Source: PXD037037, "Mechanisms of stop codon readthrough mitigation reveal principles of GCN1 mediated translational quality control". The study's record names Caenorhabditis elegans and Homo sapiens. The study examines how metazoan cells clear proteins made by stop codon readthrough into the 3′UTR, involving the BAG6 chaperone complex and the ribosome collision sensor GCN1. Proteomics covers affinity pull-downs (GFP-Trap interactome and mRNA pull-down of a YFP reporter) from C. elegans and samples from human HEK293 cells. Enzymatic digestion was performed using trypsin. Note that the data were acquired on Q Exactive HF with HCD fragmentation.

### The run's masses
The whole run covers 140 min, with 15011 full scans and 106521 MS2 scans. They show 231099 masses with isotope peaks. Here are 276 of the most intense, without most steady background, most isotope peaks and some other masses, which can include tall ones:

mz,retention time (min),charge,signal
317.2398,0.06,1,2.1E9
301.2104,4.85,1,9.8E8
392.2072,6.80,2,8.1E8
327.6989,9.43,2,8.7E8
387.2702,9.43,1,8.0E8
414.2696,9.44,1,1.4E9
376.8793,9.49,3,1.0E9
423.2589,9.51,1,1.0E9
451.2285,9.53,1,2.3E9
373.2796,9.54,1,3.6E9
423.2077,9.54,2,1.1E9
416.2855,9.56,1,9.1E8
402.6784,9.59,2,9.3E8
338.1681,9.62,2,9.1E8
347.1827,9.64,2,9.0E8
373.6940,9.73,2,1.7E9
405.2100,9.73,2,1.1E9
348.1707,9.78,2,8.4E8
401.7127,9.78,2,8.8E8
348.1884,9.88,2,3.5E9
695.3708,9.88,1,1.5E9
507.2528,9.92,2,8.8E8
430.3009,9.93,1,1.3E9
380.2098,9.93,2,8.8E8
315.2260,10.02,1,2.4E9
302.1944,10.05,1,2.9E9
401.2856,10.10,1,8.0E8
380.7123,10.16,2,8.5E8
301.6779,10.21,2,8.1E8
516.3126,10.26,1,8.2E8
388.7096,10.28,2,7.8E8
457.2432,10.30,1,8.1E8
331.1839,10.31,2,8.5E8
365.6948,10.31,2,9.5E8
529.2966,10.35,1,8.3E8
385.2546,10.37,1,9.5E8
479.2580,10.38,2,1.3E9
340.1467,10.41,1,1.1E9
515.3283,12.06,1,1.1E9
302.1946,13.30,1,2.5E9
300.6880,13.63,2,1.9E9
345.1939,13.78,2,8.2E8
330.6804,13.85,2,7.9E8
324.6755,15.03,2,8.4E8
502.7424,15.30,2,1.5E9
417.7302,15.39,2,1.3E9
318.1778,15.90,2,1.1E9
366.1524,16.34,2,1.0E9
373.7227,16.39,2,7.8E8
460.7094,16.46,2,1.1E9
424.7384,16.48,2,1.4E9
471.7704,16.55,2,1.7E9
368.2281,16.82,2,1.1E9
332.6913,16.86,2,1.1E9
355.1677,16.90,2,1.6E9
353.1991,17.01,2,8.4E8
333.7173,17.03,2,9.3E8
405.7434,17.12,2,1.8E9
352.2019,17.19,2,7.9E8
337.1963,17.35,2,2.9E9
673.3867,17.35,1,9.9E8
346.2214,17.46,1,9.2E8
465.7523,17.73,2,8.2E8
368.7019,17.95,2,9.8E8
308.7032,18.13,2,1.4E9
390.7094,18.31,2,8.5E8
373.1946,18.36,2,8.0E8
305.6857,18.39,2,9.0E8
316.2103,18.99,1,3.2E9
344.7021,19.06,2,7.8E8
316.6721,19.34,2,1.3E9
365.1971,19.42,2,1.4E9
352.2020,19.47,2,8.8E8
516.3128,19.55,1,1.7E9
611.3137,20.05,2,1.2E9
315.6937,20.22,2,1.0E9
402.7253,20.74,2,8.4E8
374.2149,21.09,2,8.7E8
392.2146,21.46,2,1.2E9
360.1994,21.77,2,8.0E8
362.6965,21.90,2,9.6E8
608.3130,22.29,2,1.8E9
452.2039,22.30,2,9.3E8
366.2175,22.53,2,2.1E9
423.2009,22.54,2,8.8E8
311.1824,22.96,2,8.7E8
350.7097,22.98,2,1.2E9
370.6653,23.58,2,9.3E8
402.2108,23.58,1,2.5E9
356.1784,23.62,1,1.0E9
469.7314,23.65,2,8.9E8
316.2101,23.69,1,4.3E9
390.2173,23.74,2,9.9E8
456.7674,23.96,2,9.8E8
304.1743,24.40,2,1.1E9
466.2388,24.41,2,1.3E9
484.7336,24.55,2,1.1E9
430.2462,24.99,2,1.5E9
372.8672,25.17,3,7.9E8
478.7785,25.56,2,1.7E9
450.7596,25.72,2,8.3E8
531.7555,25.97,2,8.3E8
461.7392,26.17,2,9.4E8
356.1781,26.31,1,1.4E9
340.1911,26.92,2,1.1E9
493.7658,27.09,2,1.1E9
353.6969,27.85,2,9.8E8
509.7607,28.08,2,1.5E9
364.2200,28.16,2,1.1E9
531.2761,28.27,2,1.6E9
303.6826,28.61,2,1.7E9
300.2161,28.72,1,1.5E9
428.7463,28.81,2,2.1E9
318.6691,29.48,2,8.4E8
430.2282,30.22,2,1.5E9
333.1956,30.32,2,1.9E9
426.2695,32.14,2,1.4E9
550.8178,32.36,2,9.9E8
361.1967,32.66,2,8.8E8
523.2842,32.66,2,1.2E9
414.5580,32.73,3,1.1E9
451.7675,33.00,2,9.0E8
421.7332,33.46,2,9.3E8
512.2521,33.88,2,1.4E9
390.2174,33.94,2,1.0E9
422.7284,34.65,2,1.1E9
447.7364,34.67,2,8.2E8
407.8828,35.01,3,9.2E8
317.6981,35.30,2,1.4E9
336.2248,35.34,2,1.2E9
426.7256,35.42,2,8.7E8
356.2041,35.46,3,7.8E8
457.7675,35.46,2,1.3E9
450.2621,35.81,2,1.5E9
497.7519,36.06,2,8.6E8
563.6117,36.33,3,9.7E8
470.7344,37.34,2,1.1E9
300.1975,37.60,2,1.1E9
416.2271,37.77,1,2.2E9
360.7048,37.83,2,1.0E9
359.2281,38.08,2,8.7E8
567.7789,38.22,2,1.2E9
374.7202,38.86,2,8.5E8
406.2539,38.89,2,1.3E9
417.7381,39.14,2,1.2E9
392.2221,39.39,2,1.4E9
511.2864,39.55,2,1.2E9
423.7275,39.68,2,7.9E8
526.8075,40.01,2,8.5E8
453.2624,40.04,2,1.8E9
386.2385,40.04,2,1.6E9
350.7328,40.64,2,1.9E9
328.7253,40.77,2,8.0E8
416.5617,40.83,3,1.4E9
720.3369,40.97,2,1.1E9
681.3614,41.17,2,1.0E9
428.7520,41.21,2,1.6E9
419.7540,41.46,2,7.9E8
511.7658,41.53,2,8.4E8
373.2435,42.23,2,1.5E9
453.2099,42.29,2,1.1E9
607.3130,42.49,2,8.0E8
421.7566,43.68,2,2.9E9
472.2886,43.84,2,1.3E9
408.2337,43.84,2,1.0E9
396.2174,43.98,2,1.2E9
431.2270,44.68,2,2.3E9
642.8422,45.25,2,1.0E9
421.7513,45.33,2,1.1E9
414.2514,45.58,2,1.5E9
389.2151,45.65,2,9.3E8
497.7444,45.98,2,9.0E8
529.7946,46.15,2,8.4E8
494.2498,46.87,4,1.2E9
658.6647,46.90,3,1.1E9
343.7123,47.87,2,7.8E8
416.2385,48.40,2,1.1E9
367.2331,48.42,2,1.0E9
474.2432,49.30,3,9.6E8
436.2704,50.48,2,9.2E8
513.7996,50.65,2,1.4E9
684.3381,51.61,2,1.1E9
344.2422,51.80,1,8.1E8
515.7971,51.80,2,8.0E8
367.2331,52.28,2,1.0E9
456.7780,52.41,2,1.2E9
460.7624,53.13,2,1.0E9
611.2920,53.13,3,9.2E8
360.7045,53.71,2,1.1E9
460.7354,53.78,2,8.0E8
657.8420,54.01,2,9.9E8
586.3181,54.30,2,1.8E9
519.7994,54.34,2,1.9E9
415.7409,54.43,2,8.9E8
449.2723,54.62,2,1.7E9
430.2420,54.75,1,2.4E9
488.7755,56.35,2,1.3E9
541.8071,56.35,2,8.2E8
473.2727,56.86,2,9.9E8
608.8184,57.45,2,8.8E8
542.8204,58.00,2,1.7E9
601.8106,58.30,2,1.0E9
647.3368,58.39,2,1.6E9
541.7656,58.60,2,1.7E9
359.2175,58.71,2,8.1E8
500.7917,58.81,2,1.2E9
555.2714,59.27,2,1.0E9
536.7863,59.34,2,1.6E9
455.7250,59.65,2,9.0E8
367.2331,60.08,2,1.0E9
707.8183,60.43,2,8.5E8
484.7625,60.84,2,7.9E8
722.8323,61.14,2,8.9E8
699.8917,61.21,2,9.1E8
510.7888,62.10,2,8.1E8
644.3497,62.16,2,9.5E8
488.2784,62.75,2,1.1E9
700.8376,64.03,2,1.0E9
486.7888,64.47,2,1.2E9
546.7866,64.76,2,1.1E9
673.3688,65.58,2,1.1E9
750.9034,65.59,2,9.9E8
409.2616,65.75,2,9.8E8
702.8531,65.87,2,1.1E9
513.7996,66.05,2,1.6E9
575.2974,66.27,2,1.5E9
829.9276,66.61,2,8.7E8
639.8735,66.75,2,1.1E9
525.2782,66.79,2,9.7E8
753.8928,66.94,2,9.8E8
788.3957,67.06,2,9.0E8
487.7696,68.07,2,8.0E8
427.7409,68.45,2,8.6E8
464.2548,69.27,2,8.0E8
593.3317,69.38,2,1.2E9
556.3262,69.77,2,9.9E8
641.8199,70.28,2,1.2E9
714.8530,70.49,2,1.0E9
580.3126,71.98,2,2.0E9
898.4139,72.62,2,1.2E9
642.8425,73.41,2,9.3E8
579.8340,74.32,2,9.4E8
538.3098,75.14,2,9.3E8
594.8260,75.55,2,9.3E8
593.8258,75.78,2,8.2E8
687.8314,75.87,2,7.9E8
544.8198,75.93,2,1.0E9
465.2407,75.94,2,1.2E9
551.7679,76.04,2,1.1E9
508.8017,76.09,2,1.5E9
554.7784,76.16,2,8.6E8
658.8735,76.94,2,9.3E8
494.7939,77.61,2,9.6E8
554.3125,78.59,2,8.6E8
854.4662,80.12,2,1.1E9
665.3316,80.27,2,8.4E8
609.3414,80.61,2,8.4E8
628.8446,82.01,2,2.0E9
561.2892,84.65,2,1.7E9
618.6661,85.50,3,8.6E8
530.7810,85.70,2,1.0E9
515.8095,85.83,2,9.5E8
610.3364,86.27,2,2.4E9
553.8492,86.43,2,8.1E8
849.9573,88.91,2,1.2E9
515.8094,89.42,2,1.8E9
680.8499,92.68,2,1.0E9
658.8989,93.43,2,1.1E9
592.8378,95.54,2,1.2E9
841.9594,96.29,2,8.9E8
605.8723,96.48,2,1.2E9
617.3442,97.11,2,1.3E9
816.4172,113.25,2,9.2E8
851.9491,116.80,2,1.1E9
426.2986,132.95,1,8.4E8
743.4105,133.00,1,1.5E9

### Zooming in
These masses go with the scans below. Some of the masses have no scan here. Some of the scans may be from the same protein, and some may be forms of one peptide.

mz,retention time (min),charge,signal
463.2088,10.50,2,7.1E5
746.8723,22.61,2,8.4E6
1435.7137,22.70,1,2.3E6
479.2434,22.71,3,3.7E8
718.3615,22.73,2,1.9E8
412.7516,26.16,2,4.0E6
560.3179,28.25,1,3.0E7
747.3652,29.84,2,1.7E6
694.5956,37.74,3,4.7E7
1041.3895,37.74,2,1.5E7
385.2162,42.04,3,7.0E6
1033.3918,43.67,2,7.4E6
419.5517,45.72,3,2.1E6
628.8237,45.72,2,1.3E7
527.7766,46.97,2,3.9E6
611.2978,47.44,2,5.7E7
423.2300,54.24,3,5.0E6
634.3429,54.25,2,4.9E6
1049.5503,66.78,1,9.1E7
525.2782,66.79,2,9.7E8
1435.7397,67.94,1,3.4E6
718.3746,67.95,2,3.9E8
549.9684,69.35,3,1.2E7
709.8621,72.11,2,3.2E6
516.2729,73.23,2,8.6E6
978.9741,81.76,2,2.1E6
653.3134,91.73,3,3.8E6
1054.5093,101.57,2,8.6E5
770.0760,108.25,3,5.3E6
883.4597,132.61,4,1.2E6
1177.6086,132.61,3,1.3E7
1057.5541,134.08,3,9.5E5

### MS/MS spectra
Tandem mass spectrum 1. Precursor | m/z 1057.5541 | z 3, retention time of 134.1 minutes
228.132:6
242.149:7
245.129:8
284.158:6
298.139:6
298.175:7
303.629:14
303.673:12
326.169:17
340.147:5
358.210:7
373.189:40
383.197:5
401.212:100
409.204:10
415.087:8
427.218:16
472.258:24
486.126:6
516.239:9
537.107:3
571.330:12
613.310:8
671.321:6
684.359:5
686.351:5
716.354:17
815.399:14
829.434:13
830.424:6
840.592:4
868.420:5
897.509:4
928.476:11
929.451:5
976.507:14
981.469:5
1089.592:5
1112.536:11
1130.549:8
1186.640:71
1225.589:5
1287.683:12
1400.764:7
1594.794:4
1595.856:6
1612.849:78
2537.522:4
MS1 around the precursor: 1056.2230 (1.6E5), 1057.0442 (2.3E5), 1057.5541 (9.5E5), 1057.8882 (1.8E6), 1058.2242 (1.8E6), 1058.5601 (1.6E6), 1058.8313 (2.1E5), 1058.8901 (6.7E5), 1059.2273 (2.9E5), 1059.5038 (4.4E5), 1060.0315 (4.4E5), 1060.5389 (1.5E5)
Annotated peaks:
401.21: y3
516.24: y4
716.35: y6
829.43: y7
976.51: y8
1089.59: y9
1186.64: y10
1287.68: y11
1400.76: y12
1612.85: y14
245.13: b2
373.19: b3
472.26: b4
571.33: b5
686.35: b6
815.40: b7
928.48: b8
1130.55: b10
383.20: y3-18
1112.54: b10-18
1225.59: b11-18
228.13: internal-QV
242.15: internal-IQ
326.17: internal-LPD
358.21: internal-PLF
427.22: internal-TLPD
Ranked matches: {"MIQVVDEIDSITTLPDLTPLFISIDPER": 0.99}
Source protein: Protein SCO1 homolog, mitochondrial (SCO1, O75880, Homo sapiens)

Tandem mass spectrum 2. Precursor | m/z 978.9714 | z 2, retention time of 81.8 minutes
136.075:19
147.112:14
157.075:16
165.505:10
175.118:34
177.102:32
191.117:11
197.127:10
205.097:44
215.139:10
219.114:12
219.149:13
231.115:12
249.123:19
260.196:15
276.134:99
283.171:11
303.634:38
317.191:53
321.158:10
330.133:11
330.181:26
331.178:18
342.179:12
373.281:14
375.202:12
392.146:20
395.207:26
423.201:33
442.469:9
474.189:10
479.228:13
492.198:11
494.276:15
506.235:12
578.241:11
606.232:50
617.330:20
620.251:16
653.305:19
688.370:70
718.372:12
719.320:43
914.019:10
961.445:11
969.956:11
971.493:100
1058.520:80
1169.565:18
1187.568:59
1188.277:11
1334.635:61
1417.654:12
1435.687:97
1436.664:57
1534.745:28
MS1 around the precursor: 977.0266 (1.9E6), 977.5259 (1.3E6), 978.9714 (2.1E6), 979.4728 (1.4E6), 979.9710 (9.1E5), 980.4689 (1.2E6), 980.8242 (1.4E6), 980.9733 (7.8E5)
Annotated peaks:
175.12: y1
317.19: y3
617.33: y5
688.37: y6
971.49: y9
1058.52: y10
1187.57: y11
1334.64: y12
1435.69: y13
1534.75: y14
205.10: b2
276.13: b3
423.20: b4
1169.57: y11-18
1417.65: y13-18
177.10: a2
395.21: a4
969.96: precursor-18^2
191.12: internal-FA-28
219.11: internal-FA
249.12: internal-TF
Ranked matches: {"GFAFVTFESPADAK[Carbamidomethyl]DAAR": 0.75}
Source protein: RNA-binding motif protein, X chromosome (RBMX, P38159, Homo sapiens) (or a close relative), if the peptide is right

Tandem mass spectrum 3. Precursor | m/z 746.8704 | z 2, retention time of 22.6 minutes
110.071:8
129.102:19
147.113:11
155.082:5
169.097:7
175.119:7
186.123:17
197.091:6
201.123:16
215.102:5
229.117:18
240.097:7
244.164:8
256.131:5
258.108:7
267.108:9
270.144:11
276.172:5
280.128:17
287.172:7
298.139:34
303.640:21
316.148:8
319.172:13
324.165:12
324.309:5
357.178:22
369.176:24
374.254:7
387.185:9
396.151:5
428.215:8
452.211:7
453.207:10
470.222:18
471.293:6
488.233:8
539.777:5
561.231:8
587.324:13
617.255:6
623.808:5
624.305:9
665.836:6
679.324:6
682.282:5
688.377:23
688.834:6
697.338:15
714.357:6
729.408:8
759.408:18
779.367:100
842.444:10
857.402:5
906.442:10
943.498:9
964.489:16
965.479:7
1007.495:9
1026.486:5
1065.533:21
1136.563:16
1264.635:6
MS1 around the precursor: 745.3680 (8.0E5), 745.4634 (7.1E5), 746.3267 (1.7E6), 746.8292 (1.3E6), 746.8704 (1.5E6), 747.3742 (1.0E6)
Annotated peaks:
175.12: y1
319.17: y3
779.37: y7
964.49: y8
1065.53: y9
1136.56: y10
1264.64: y11
697.34: y12^2
229.12: b2
357.18: b3
428.22: b4
623.81: y11-18^2
624.31: y11-17^2
688.83: y12-17^2
201.12: a2
Ranked matches: {"VEQATK[Carbamidomethyl]PSFESGR": 0.90}
Source protein: RNA-binding motif protein, X chromosome (RBMX, P38159, Homo sapiens)

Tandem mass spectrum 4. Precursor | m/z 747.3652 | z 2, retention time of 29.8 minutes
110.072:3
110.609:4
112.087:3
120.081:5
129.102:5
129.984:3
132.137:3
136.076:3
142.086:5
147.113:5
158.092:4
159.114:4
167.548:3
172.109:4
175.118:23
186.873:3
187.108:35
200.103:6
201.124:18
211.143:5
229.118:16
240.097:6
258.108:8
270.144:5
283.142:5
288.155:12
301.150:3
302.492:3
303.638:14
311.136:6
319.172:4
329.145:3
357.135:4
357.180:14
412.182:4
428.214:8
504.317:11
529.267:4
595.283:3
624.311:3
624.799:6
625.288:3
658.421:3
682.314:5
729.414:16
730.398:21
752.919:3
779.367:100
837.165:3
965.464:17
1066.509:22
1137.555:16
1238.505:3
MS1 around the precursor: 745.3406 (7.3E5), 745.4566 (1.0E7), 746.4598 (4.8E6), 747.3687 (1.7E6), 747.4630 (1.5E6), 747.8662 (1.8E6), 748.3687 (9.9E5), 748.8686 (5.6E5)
Compared with scan 3, this peptide measures about 0.99 Da heavier. Recurring here: scan 3's b2, b3, b4, y1, y3 and y7. Shifted by that mass: scan 3's y8 to 965.46, y9 to 1066.51, y10 to 1137.56.
Annotated peaks:
175.12: y1
319.17: y3
595.28: y5
682.31: y6
779.37: y7
965.46: y8
1066.51: y9
1137.56: y10
229.12: b2
357.18: b3
428.21: b4
529.27: b5
158.09: y1-17
624.31: y11-18^2
624.80: y11-17^2
201.12: a2
172.11: internal-QA-28
200.10: internal-QA
240.10: internal-EQ-18
258.11: internal-EQ
270.14: internal-TK[Carboxymethyl]-18
283.14: internal-QAT-18
288.16: internal-TK[Carboxymethyl]
301.15: internal-QAT
311.14: internal-EQA-18
329.15: internal-EQA
112.09: imm. R-17
120.08: imm. F
Ranked matches: {"VEQATK[Carboxymethyl]PSFESGR": 0.75}
Source protein: RNA-binding motif protein, X chromosome (RBMX, P38159, Homo sapiens), if the peptide is right

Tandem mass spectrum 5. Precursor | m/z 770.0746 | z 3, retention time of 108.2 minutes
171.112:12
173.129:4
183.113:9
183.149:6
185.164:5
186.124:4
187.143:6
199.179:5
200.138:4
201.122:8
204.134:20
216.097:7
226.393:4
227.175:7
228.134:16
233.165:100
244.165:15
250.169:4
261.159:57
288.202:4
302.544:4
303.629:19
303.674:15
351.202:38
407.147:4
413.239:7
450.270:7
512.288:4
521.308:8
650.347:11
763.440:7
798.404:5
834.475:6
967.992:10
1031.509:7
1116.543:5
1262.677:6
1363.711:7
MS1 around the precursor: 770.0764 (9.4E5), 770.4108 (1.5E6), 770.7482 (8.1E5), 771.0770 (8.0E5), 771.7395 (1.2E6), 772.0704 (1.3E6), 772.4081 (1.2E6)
Annotated peaks:
204.13: y2
351.20: y3
450.27: y4
521.31: y5
650.35: y6
763.44: y7
834.48: y8
1262.68: y11
1363.71: y12
967.99: y18^2
261.16: b2
186.12: y2-18
233.17: a2
171.11: internal-IG
200.14: internal-LN-28
216.10: internal-NT
228.13: internal-LN
413.24: internal-LEAV
Ranked matches: {"LFIGGLNTETNEK[Carbamidomethyl]ALEAVFGK": 0.70}
Source protein: RNA-binding motif protein, X chromosome (RBMX, P38159, Homo sapiens), if the peptide is right

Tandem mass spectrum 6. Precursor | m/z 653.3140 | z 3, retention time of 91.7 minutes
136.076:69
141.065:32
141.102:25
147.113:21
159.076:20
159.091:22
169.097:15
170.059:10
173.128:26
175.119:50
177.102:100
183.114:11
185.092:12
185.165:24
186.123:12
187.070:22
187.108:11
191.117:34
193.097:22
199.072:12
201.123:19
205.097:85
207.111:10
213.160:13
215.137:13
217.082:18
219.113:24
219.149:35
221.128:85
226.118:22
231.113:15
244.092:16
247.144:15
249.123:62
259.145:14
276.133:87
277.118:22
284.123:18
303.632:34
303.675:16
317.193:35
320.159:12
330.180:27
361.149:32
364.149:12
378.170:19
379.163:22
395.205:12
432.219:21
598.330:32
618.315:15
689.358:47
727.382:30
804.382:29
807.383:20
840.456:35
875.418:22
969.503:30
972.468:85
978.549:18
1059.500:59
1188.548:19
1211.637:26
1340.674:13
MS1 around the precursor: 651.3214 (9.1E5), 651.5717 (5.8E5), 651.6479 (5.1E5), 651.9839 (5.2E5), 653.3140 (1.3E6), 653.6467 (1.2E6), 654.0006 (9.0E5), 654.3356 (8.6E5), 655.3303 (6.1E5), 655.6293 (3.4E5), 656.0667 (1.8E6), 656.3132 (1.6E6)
Annotated peaks:
175.12: y1
317.19: y3
432.22: y4
618.32: y5
689.36: y6
804.38: y7
875.42: y8
972.47: y9
1059.50: y10
1188.55: y11
205.10: b2
276.13: b3
177.10: a2
284.12: internal-PAD
364.15: internal-FES
Ranked matches: {"GFAFVTFESPADAK[Carboxymethyl]DAAR": 0.75}
Source protein: RNA-binding motif protein, X chromosome (RBMX, P38159, Homo sapiens) (or a close relative), if the peptide is right

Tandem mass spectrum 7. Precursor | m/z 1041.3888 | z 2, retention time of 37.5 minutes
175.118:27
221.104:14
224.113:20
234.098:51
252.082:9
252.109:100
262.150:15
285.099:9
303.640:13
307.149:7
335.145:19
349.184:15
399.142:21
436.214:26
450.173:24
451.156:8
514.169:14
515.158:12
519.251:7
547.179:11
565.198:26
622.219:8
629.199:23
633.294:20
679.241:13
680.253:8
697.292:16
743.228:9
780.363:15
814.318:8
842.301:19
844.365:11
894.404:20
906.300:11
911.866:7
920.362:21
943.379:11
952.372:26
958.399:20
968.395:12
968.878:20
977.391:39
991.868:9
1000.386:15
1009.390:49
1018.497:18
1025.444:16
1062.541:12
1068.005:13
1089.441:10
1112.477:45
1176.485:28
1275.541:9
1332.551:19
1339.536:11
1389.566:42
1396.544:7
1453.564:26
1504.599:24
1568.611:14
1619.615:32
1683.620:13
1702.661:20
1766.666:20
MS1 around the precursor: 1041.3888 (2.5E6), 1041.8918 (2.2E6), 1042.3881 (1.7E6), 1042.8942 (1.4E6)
Annotated peaks:
175.12: y1
262.15: y2
349.18: y3
436.21: y4
697.29: y6
844.37: y7
958.40: y8
1089.44: y9
1176.49: y10
1339.54: y11
1396.54: y12
1453.56: y13
1568.61: y14
1683.62: y15
252.11: b3
399.14: b4
514.17: b5
629.20: b6
743.23: b8
906.30: b9
519.25: y5-64
633.29: y6-64
780.36: y7-64
894.40: y8-64
1025.44: y9-64
1112.48: y10-64
1275.54: y11-64
1332.55: y12-64
1504.60: y14-64
1766.67: y16-64
234.10: b3-18
335.15: b4-64
450.17: b5-64
565.20: b6-64
622.22: b7-64
679.24: b8-64
842.30: b9-64
224.11: a3
1009.39: precursor-64^2
Ranked matches: {"GGHM[Oxidation]DDGGYSMNFNM[Oxidation]SSSR": 0.99}
Source protein: RNA-binding motif protein, X chromosome (RBMX, P38159, Homo sapiens) (or a close relative)

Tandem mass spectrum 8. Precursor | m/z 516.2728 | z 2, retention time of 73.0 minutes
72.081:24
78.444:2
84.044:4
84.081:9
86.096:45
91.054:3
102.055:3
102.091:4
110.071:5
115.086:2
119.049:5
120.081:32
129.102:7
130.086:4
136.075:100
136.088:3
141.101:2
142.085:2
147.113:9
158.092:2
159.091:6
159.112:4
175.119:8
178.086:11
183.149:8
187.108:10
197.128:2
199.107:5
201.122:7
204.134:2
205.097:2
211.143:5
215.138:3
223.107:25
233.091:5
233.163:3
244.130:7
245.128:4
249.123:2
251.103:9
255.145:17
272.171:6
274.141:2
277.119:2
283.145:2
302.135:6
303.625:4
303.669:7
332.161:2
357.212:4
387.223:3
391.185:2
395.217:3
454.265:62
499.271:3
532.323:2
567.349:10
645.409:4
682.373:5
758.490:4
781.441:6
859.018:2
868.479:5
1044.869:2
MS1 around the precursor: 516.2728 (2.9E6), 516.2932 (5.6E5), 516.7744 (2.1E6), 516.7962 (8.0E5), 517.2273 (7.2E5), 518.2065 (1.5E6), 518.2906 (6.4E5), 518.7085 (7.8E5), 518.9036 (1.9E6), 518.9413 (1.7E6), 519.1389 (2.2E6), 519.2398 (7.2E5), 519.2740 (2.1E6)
Annotated peaks:
147.11: y1
244.13: y2
357.21: y3
454.27: y4
567.35: y5
682.37: y6
781.44: y7
868.48: y8
251.10: b2
129.10: y1-18
130.09: y1-17
233.09: b2-18
332.16: b3-18
223.11: a2
159.11: internal-SV-28
183.15: internal-IP-28
187.11: internal-SV
211.14: internal-IP
302.14: internal-SVD
72.08: imm. V
84.08: imm. K-17
86.10: imm. L/I
136.08: imm. Y
Ranked matches: {"YSVDIPLD[Dehydrated]K": 0.90}
Source protein: Large ribosomal subunit protein eL27 (RPL27, P61353, Homo sapiens)

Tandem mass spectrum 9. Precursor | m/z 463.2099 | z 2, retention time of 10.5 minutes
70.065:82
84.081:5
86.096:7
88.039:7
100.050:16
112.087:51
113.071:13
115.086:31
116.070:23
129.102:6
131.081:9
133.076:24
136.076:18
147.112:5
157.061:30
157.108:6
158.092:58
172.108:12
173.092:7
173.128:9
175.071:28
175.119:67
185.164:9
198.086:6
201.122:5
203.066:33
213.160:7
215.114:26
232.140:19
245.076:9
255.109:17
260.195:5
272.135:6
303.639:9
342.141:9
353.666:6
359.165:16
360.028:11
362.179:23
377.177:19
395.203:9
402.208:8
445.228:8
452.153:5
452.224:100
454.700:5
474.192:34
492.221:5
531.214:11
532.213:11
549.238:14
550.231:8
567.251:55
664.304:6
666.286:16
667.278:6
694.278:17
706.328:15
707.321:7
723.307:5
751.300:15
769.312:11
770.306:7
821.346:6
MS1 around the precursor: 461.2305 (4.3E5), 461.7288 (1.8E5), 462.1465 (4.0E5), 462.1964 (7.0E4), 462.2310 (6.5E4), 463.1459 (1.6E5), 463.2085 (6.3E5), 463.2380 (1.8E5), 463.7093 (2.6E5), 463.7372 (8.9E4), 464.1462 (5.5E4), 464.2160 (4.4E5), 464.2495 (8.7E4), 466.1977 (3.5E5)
Annotated peaks:
175.12: y1
232.14: y2
395.20: y3
452.22: y4
567.25: y5
362.18: y6^2
203.07: b2
359.17: b3
474.19: b4
531.21: b5
694.28: b6
751.30: b7
157.11: y1-18
158.09: y1-17
215.11: y2-17
549.24: y5-18
706.33: y6-17
353.67: y6-17^2
821.35: y7-17
342.14: b3-17
175.07: a2
666.29: a6
723.31: a7
454.70: precursor-17^2
272.14: internal-DR
492.22: internal-RDGY
88.04: imm. D
112.09: imm. R-17
136.08: imm. Y
Ranked matches: {"SDRDGYGR": 0.99}
Source protein: RNA-binding motif protein, X chromosome (RBMX, P38159, Homo sapiens)

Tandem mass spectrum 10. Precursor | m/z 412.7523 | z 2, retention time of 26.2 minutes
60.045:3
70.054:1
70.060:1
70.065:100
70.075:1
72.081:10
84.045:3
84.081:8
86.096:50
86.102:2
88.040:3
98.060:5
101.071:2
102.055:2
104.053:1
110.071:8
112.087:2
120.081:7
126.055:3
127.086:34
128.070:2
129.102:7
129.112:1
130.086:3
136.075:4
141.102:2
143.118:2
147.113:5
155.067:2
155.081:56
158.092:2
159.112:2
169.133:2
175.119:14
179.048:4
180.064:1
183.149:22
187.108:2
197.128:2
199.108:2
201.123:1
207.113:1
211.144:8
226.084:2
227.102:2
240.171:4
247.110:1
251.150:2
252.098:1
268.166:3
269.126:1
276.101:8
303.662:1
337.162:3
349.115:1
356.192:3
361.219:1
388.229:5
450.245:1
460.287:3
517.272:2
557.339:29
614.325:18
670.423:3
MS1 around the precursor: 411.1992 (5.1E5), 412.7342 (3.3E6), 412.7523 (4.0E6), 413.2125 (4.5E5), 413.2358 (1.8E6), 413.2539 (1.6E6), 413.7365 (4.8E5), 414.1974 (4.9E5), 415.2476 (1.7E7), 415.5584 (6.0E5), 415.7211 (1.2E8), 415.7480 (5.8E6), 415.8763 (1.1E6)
Annotated peaks:
175.12: y1
361.22: y2
460.29: y3
557.34: y4
670.42: y5
155.08: b2
268.17: b3
158.09: y1-17
127.09: a2
240.17: a3
169.13: internal-PV-28
183.15: internal-PL-28
197.13: internal-PV
211.14: internal-PL
70.07: imm. P
72.08: imm. V
86.10: imm. L/I
112.09: imm. R-17
129.11: imm. R
Ranked matches: {"GPLPVK[Carboxymethyl]R": 0.75}
Source protein: RNA-binding motif protein, X chromosome (RBMX, P38159, Homo sapiens) (or a close relative), if the peptide is right

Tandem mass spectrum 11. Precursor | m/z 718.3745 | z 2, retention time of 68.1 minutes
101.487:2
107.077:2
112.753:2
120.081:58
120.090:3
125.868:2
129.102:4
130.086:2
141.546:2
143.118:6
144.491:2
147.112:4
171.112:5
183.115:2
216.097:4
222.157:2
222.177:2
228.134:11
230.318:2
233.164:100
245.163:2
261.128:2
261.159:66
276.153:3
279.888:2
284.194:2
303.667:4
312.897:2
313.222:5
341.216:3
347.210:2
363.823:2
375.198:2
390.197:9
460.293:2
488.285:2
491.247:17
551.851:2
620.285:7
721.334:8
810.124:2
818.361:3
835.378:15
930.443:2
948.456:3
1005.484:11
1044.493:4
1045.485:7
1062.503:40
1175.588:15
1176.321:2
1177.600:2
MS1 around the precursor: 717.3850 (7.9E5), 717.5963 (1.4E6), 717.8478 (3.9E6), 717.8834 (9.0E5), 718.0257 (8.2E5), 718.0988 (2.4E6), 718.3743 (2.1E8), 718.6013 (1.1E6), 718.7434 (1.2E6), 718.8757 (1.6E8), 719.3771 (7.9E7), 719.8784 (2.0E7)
Annotated peaks:
147.11: y1
276.15: y2
390.20: y3
491.25: y4
620.29: y5
721.33: y6
835.38: y7
948.46: y8
1005.48: y9
1062.50: y10
1175.59: y11
261.16: b2
488.29: b5
129.10: y1-18
130.09: y1-17
818.36: y7-17
930.44: y8-18
1044.49: y10-18
1045.49: y10-17
233.16: a2
460.29: a5
143.12: internal-IG-28
171.11: internal-IG
216.10: internal-NT
228.13: internal-LN
341.22: internal-IGGL
120.08: imm. F
Ranked matches: {"LFIGGLNTETNEK": 0.99}
Source protein: RNA-binding motif protein, X chromosome (RBMX, P38159, Homo sapiens) (or a close relative)

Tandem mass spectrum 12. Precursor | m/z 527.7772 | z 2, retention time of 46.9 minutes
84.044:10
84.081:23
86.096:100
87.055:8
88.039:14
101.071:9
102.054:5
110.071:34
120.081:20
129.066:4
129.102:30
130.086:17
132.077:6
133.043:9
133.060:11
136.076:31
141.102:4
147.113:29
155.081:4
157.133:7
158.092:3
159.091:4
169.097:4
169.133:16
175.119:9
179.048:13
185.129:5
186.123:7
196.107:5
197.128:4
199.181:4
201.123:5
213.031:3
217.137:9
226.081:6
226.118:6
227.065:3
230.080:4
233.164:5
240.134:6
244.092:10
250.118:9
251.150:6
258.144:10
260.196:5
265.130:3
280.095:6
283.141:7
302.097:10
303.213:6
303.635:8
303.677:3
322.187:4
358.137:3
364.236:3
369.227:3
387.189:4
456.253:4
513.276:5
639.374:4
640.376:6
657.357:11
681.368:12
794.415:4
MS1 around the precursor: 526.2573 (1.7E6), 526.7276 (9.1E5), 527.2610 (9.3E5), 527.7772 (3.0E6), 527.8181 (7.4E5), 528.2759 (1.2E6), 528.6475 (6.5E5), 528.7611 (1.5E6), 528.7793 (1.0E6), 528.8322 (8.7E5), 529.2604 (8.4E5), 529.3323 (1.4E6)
Annotated peaks:
175.12: y1
369.23: y3
456.25: y4
640.38: y6
302.10: b3
158.09: y1-17
86.10: imm. L/I
88.04: imm. D
Ranked matches: {"ADDILASPPR": 0.25, "NK[Carbamidomethyl]WFFQK": 0.20}

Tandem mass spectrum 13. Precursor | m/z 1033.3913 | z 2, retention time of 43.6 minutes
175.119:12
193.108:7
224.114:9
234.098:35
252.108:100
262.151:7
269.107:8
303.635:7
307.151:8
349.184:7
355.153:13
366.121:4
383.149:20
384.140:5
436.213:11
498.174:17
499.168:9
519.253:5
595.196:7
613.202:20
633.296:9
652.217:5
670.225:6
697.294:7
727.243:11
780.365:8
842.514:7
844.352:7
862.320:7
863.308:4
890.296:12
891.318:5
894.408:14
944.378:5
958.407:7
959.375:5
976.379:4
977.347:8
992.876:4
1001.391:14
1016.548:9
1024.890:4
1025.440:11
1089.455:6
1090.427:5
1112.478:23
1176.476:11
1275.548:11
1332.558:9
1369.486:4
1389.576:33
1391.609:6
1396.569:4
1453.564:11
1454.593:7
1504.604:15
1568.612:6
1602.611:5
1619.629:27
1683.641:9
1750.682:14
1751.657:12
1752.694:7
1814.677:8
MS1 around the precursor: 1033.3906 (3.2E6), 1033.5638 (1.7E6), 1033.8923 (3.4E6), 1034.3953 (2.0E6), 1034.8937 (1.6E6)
Relative to scan 7, the neutral mass is about 15.99 Da lighter. Recurring here: that scan's y7, y8, y9, y10, y12, y13, y14 and y15. Shifted by that mass: scan 7's b4 to 383.15, b5 to 498.17, b6 to 613.20, b8 to 727.24, b9 to 890.30.
Annotated peaks:
175.12: y1
262.15: y2
349.18: y3
436.21: y4
697.29: y6
844.35: y7
958.41: y8
1089.46: y9
1176.48: y10
1396.57: y12
1453.56: y13
1568.61: y14
1683.64: y15
1814.68: y16
976.38: y17^2
252.11: b3
383.15: b4
498.17: b5
613.20: b6
670.23: b7
727.24: b8
890.30: b9
977.35: b10
1369.49: b13
519.25: y5-64
633.30: y6-64
780.37: y7-64
894.41: y8-64
1025.44: y9-64
1112.48: y10-64
1275.55: y11-64
1332.56: y12-64
1389.58: y13-64
1504.60: y14-64
1619.63: y15-64
1750.68: y16-64
944.38: y17-64^2
234.10: b3-18
595.20: b6-18
652.22: b7-18
224.11: a3
355.15: a4
862.32: a9
1001.39: precursor-64^2
1024.89: precursor-17^2
269.11: internal-HM
Ranked matches: {"GGHMDDGGYSMNFNM[Oxidation]SSSR": 0.99}
Source protein: RNA-binding motif protein, X chromosome (RBMX, P38159, Homo sapiens) (or a close relative)

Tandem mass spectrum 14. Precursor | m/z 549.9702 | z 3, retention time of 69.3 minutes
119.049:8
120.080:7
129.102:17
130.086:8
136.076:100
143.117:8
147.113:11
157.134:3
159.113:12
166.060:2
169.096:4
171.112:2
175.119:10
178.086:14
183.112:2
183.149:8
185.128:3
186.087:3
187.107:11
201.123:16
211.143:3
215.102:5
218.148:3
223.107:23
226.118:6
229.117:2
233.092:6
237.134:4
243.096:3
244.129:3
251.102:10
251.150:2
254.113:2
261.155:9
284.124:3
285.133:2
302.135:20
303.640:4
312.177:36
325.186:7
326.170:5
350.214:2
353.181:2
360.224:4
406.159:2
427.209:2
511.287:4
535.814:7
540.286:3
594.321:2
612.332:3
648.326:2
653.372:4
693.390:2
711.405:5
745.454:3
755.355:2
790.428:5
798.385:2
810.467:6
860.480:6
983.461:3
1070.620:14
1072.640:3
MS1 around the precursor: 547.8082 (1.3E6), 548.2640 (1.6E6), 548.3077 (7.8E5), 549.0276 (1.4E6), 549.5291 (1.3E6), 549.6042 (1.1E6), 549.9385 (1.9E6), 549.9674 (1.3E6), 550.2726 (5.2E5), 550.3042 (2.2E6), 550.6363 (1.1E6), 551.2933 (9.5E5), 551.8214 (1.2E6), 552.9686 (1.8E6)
Compared with scan 8, the neutral mass is about 616.36 Da heavier. Shared peaks include that scan's b2 and y1. Shifted by that mass: that scan's y2 to 860.48 (y7 here), y4 to 1070.62 (y9 here).
Annotated peaks:
147.11: y1
261.16: y2
360.22: y3
745.45: y6
860.48: y7
1070.62: y9
535.81: y9^2
251.10: b2
129.10: y1-18
130.09: y1-17
244.13: y2-17
233.09: b2-18
223.11: a2
159.11: internal-SV-28
169.10: internal-SV-18
183.11: internal-TV-18
183.15: internal-IP-28
187.11: internal-SV
201.12: internal-TV
211.14: internal-IP
215.10: internal-VD
229.12: internal-DI
284.12: internal-SVD-18
302.14: internal-SVD
326.17: internal-DIP
511.29: internal-PLDK[Carbamidomethyl]
612.33: internal-PLDK[Carbamidomethyl]T
711.41: internal-PLDK[Carbamidomethyl]TV
136.08: imm. Y
Ranked matches: {"YSVDIPLDK[Carbamidomethyl]TVVNK": 0.70}
Source protein: Large ribosomal subunit protein eL27 (RPL27, P61353, Homo sapiens), if the peptide is right

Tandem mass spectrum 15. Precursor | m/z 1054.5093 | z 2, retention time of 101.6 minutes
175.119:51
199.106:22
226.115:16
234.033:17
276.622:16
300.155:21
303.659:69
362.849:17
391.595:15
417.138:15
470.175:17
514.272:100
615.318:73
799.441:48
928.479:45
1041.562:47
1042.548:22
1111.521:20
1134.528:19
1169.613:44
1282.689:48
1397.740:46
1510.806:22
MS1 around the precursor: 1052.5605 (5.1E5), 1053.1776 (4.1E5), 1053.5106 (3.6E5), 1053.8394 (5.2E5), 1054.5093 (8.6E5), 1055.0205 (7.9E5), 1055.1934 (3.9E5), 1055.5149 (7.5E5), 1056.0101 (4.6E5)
Annotated peaks:
175.12: y1
514.27: y5
615.32: y6
799.44: y8
928.48: y9
1041.56: y10
1169.61: y11
1282.69: y12
1397.74: y13
1510.81: y14
199.11: internal-TP
226.12: internal-PQ
Ranked matches: {"GM[Oxidation]EYTLDLQLEALTPQGGR": 0.90}
Source protein: Chondroitin sulfate synthase 2 (CHPF, Q8IZ52, Homo sapiens)

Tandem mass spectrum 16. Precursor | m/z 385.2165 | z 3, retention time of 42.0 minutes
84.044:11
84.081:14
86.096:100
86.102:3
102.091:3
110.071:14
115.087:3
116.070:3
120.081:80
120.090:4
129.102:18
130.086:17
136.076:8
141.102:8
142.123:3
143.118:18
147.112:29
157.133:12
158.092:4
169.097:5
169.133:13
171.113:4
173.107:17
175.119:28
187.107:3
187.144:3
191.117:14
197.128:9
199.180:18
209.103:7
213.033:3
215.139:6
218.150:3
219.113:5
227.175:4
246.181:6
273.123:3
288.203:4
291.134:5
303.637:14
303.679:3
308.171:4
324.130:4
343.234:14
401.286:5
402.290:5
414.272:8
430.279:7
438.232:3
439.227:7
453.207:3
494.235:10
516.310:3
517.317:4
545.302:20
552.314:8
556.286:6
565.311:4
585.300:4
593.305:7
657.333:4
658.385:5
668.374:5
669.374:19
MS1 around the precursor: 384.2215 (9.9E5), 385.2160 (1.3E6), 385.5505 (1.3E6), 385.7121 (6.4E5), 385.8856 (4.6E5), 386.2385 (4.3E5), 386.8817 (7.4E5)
Annotated peaks:
147.11: y1
246.18: y2
343.23: y3
414.27: y4
171.11: b2
308.17: b3
494.24: b5
593.31: b6
129.10: y1-18
130.09: y1-17
143.12: a2
565.31: a6
324.13: internal-HAD
84.08: imm. K-17
110.07: imm. H
120.08: imm. F
Ranked matches: {"VAHADVFAPVK": 0.99}
Source protein: Chondroitin sulfate synthase 2 (CHPF, Q8IZ52, Homo sapiens)

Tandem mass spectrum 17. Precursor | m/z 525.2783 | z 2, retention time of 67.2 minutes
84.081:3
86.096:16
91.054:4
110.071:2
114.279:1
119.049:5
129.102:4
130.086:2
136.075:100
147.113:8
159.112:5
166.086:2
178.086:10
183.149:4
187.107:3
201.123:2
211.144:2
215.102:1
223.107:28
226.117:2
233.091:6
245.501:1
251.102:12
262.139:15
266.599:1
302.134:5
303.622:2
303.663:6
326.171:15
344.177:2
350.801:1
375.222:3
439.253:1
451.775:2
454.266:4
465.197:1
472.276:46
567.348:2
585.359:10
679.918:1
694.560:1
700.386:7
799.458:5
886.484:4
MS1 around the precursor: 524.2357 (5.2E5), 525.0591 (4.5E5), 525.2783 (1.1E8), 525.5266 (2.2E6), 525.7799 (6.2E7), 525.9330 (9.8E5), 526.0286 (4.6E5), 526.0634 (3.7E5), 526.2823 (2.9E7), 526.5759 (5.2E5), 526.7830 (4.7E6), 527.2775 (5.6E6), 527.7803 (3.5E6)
Against scan 8, the neutral mass is about 18.01 Da heavier. Shared peaks include that scan's b2 and y1. Moved by the same mass: that scan's y2 to 262.14, y3 to 375.22, y4 to 472.28, y5 to 585.36, y6 to 700.39.
Annotated peaks:
147.11: y1
262.14: y2
375.22: y3
472.28: y4
585.36: y5
700.39: y6
799.46: y7
886.48: y8
251.10: b2
465.20: b4
129.10: y1-18
130.09: y1-17
454.27: y4-18
567.35: y5-18
233.09: b2-18
223.11: a2
159.11: internal-SV-28
183.15: internal-IP-28
187.11: internal-SV
211.14: internal-IP
215.10: internal-VD
302.13: internal-SVD
326.17: internal-DIP
439.25: internal-DIPL
84.08: imm. K-17
86.10: imm. L/I
136.08: imm. Y
Ranked matches: {"YSVDIPLDK": 0.99}
Source protein: Large ribosomal subunit protein eL27 (RPL27, P61353, Homo sapiens)

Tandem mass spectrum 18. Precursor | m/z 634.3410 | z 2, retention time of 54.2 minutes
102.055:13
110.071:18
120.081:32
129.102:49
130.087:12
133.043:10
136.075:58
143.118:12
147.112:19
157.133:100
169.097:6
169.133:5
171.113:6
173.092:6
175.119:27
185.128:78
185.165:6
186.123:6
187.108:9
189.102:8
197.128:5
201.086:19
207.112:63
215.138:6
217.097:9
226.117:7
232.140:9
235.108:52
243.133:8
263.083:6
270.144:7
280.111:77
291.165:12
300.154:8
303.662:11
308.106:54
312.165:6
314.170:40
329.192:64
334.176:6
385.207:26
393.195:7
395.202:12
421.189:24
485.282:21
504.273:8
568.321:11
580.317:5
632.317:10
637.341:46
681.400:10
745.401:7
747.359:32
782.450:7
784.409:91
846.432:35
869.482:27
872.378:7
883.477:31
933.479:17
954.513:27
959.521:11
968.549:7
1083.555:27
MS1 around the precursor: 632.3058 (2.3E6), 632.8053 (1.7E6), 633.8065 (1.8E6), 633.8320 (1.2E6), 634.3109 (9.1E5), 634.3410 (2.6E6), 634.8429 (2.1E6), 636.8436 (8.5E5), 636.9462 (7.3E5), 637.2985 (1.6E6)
Annotated peaks:
175.12: y1
232.14: y2
395.20: y3
580.32: y4
637.34: y5
784.41: y6
883.48: y7
954.51: y8
1083.56: y9
185.13: b2
314.17: b3
385.21: b4
157.13: a2
143.12: internal-AV-28
171.11: internal-AV
173.09: internal-EA-28
201.09: internal-EA
215.14: internal-LE-28
243.13: internal-LE
300.15: internal-EAV
102.06: imm. E
120.08: imm. F
136.08: imm. Y
Ranked matches: {"ALEAVFGK[Carbamidomethyl]YGR": 0.75}
Source protein: RNA-binding motif protein, X chromosome (RBMX, P38159, Homo sapiens), if the peptide is right

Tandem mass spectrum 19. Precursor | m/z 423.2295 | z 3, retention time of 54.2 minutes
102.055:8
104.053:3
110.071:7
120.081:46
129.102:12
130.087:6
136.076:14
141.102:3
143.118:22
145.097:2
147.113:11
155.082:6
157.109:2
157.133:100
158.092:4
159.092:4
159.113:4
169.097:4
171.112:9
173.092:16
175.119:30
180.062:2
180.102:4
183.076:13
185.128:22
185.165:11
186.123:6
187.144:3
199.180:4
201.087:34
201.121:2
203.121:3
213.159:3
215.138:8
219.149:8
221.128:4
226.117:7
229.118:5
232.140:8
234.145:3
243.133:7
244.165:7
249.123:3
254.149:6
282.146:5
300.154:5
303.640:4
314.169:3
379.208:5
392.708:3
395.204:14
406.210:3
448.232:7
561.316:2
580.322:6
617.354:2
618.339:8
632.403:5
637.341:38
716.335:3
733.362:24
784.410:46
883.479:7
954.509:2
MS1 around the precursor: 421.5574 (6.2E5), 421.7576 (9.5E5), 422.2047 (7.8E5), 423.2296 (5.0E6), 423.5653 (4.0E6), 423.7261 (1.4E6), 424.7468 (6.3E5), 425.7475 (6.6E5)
Annotated peaks:
175.12: y1
232.14: y2
395.20: y3
580.32: y4
637.34: y5
784.41: y6
392.71: y6^2
883.48: y7
954.51: y8
185.13: b2
314.17: b3
157.11: y1-18
158.09: y1-17
157.13: a2
143.12: internal-AV-28
171.11: internal-AV
173.09: internal-EA-28
183.08: internal-EA-18
201.09: internal-EA
215.14: internal-LE-28
243.13: internal-LE
282.15: internal-EAV-18
300.15: internal-EAV
406.21: internal-GK[Carbamidomethyl]Y
102.06: imm. E
120.08: imm. F
136.08: imm. Y
Ranked matches: {"ALEAVFGK[Carbamidomethyl]YGR": 0.90}
Source protein: RNA-binding motif protein, X chromosome (RBMX, P38159, Homo sapiens)

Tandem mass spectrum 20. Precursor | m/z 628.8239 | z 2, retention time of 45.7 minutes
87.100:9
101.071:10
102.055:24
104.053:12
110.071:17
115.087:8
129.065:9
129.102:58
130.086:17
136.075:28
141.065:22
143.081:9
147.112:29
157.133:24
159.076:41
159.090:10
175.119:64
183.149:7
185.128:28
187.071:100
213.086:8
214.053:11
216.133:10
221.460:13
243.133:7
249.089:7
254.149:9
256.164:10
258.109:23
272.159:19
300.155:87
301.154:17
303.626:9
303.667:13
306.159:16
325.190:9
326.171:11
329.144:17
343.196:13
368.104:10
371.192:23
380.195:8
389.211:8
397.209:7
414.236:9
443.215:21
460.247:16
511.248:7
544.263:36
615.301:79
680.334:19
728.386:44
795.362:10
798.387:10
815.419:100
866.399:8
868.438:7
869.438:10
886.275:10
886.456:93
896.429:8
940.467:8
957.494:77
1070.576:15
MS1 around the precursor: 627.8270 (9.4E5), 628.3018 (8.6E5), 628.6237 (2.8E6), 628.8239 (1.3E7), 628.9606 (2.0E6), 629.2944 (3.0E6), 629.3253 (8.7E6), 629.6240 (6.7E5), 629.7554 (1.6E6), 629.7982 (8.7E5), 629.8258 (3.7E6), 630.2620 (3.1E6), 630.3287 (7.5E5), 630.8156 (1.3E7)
Annotated peaks:
175.12: y1
306.16: y2
443.22: y3
544.26: y4
615.30: y5
728.39: y6
815.42: y7
886.46: y8
957.49: y9
1070.58: y10
187.07: b2
300.16: b3
371.19: b4
798.39: y7-17
868.44: y8-18
940.47: y9-17
511.25: b6-18
159.08: a2
272.16: a3
343.20: a4
115.09: internal-AA-28
143.08: internal-AA
157.13: internal-IA-28
185.13: internal-IA
243.13: internal-EI
256.16: internal-IAA
102.06: imm. E
104.05: imm. M
110.07: imm. H
Ranked matches: {"GEIAASIATHMR": 0.99}
Source protein: Protein SCO1 homolog, mitochondrial (SCO1, O75880, Homo sapiens)

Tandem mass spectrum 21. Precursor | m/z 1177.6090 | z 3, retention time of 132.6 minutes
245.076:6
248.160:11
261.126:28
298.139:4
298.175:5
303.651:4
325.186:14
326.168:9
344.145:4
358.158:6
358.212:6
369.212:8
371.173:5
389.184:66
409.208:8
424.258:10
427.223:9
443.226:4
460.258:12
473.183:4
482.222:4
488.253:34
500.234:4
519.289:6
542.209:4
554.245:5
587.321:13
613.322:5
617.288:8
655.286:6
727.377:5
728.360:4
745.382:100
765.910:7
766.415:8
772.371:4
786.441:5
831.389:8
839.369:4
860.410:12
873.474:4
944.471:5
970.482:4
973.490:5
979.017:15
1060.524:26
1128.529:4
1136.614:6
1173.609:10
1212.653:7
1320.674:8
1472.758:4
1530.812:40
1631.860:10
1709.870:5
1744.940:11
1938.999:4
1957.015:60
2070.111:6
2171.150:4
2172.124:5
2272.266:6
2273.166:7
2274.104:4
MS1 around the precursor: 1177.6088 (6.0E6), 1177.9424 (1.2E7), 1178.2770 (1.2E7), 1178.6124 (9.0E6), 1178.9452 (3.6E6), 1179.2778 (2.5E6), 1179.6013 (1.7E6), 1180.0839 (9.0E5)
Annotated peaks:
248.16: y2
519.29: y4
745.38: y6
860.41: y7
973.49: y8
1060.52: y9
1173.61: y10
1320.67: y11
1530.81: y13
765.91: y13^2
1631.86: y14
1744.94: y15
1957.02: y17
979.02: y17^2
2070.11: y18
2171.15: y19
1136.61: y20^2
1472.76: y26^2
261.13: b2
389.18: b3
488.25: b4
587.32: b5
831.39: b7
944.47: b8
727.38: y6-18
728.36: y6-17
1939.00: y17-18
325.19: b3-64
371.17: b3-18
424.26: b4-64
1128.53: b10-18
460.26: a4
245.08: internal-DE
326.17: internal-LPD
344.15: internal-VDE
358.16: internal-DEI
358.21: internal-PLF
473.18: internal-DEID
766.42: y13^2+i
Ranked matches: {"M[Oxidation]IQVVDEIDSITTLPDLTPLFISIDPERDTK": 0.99}
Source protein: Protein SCO1 homolog, mitochondrial (SCO1, O75880, Homo sapiens)

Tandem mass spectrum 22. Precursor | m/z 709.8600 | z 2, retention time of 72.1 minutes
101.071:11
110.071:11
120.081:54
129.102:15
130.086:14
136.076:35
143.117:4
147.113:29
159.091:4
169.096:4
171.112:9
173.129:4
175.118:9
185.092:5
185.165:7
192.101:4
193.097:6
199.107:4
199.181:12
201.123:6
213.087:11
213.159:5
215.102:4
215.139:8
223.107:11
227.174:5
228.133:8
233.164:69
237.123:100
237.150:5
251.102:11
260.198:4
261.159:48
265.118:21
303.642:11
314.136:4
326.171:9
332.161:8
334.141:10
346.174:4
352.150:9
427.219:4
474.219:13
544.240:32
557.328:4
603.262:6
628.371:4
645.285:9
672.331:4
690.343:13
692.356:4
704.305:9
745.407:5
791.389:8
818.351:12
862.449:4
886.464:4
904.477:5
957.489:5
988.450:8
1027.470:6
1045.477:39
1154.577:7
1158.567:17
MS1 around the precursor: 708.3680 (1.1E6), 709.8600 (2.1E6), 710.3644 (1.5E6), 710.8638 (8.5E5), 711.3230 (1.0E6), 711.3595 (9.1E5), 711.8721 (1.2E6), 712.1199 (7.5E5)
Against scan 11, the neutral mass is about 17.03 Da lighter. Recurring here: scan 11's b2 and y1. Moved by the same mass: that scan's y4 to 474.22, y5 to 603.26, y6 to 704.31, y7 to 818.35, y9 to 988.45.
Annotated peaks:
147.11: y1
474.22: y4
603.26: y5
704.31: y6
818.35: y7
988.45: y9
1045.48: y10
1158.57: y11
261.16: b2
129.10: y1-18
130.09: y1-17
1027.47: y10-18
233.16: a2
228.13: internal-IGG
120.08: imm. F
Ranked matches: {"LFIGGLNTETN[Ammonia-loss]EK": 0.70}
Source protein: RNA-binding motif protein, X chromosome (RBMX, P38159, Homo sapiens) (or a close relative), if the peptide is right

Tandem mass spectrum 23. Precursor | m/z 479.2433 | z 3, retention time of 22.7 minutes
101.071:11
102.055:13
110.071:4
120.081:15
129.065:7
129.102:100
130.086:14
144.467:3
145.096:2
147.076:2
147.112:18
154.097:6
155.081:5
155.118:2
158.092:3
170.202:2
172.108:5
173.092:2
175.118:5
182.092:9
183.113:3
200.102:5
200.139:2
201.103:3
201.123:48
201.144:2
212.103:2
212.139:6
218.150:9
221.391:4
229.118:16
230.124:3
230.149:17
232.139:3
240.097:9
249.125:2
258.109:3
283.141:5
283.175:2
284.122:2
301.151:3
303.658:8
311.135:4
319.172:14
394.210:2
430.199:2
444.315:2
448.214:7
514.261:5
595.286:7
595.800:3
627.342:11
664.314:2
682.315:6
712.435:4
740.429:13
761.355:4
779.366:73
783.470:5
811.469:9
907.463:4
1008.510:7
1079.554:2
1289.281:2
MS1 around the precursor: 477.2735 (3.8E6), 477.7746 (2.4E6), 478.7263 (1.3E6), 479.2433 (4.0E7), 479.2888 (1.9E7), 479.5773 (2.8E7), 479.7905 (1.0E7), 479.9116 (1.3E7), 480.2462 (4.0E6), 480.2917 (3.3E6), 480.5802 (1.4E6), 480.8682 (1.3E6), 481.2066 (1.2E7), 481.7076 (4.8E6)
Relative to scan 3, this peptide measures about 57.02 Da lighter. Recurring here: that scan's b2, y1, y3 and y7. Shifted by that mass: that scan's y8 to 907.46, y9 to 1008.51, y10 to 1079.55.
Annotated peaks:
175.12: y1
232.14: y2
319.17: y3
448.21: y4
595.29: y5
682.32: y6
779.37: y7
907.46: y8
1008.51: y9
1079.55: y10
229.12: b2
158.09: y1-17
430.20: y4-18
761.36: y7-18
201.12: a2
283.14: internal-QAT-18
301.15: internal-QAT
101.07: imm. Q
102.06: imm. E
120.08: imm. F
Ranked matches: {"VEQATKPSFESGR": 0.99}
Source protein: RNA-binding motif protein, X chromosome (RBMX, P38159, Homo sapiens)

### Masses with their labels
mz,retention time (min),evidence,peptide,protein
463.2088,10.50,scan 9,SDRDGYGR,RBMX
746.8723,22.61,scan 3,VEQATK[Carbamidomethyl]PSFESGR,RBMX
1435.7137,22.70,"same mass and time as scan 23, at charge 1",VEQATKPSFESGR,RBMX
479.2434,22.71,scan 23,VEQATKPSFESGR,RBMX
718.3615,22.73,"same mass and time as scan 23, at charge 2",VEQATKPSFESGR,RBMX
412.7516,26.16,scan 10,GPLPVK[Carboxymethyl]R (uncertain),"RBMX (or a close relative), if the peptide is right"
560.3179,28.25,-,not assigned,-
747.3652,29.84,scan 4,VEQATK[Carboxymethyl]PSFESGR (uncertain),"RBMX, if the peptide is right"
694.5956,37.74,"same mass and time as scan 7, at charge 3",GGHM[Oxidation]DDGGYSMNFNM[Oxidation]SSSR,RBMX (or a close relative)
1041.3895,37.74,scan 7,GGHM[Oxidation]DDGGYSMNFNM[Oxidation]SSSR,RBMX (or a close relative)
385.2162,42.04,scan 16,VAHADVFAPVK,CHPF
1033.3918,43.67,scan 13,GGHMDDGGYSMNFNM[Oxidation]SSSR,RBMX (or a close relative)
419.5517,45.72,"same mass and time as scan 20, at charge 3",GEIAASIATHMR,SCO1
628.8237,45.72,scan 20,GEIAASIATHMR,SCO1
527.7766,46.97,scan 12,ADDILASPPR (only a guess),-
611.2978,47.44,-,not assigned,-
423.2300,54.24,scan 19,ALEAVFGK[Carbamidomethyl]YGR,RBMX
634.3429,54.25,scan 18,ALEAVFGK[Carbamidomethyl]YGR (uncertain),"RBMX, if the peptide is right"
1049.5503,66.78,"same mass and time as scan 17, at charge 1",YSVDIPLDK,RPL27
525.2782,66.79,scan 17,YSVDIPLDK,RPL27
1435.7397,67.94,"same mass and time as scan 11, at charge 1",LFIGGLNTETNEK,RBMX (or a close relative)
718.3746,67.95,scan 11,LFIGGLNTETNEK,RBMX (or a close relative)
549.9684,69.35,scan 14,YSVDIPLDK[Carbamidomethyl]TVVNK (uncertain),"RPL27, if the peptide is right"
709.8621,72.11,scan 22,LFIGGLNTETN[Ammonia-loss]EK (uncertain),"RBMX (or a close relative), if the peptide is right"
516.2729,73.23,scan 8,YSVDIPLD[Dehydrated]K,RPL27
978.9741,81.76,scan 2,GFAFVTFESPADAK[Carbamidomethyl]DAAR (uncertain),"RBMX (or a close relative), if the peptide is right"
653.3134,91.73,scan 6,GFAFVTFESPADAK[Carboxymethyl]DAAR (uncertain),"RBMX (or a close relative), if the peptide is right"
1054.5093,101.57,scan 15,GM[Oxidation]EYTLDLQLEALTPQGGR,CHPF
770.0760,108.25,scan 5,LFIGGLNTETNEK[Carbamidomethyl]ALEAVFGK (uncertain),"RBMX, if the peptide is right"
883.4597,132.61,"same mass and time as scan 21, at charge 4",M[Oxidation]IQVVDEIDSITTLPDLTPLFISIDPERDTK,SCO1
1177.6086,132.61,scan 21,M[Oxidation]IQVVDEIDSITTLPDLTPLFISIDPERDTK,SCO1
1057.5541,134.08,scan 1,MIQVVDEIDSITTLPDLTPLFISIDPER,SCO1

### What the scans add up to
- Scans 1, 20 and 21: 3 peptides of Protein SCO1 homolog, mitochondrial (SCO1, O75880, Homo sapiens). These scans cover residues 180-210 and 284-295 of its 301 residues.
- Scans 3, 7, 9, 11, 13, 19 and 23: 5 peptides of RNA-binding motif protein, X chromosome (RBMX, P38159, Homo sapiens). These scans cover residues 10-33, 81-93, 126-144 and 261-268 of its 391 residues. 2 of the peptides could also come from a close relative. Scans 2, 4, 5, 6, 10, 18 and 22 may belong here too.
- Scans 15 and 16: 2 peptides of Chondroitin sulfate synthase 2 (CHPF, Q8IZ52, Homo sapiens). These scans cover residues 460-478 and 557-567 of its 775 residues.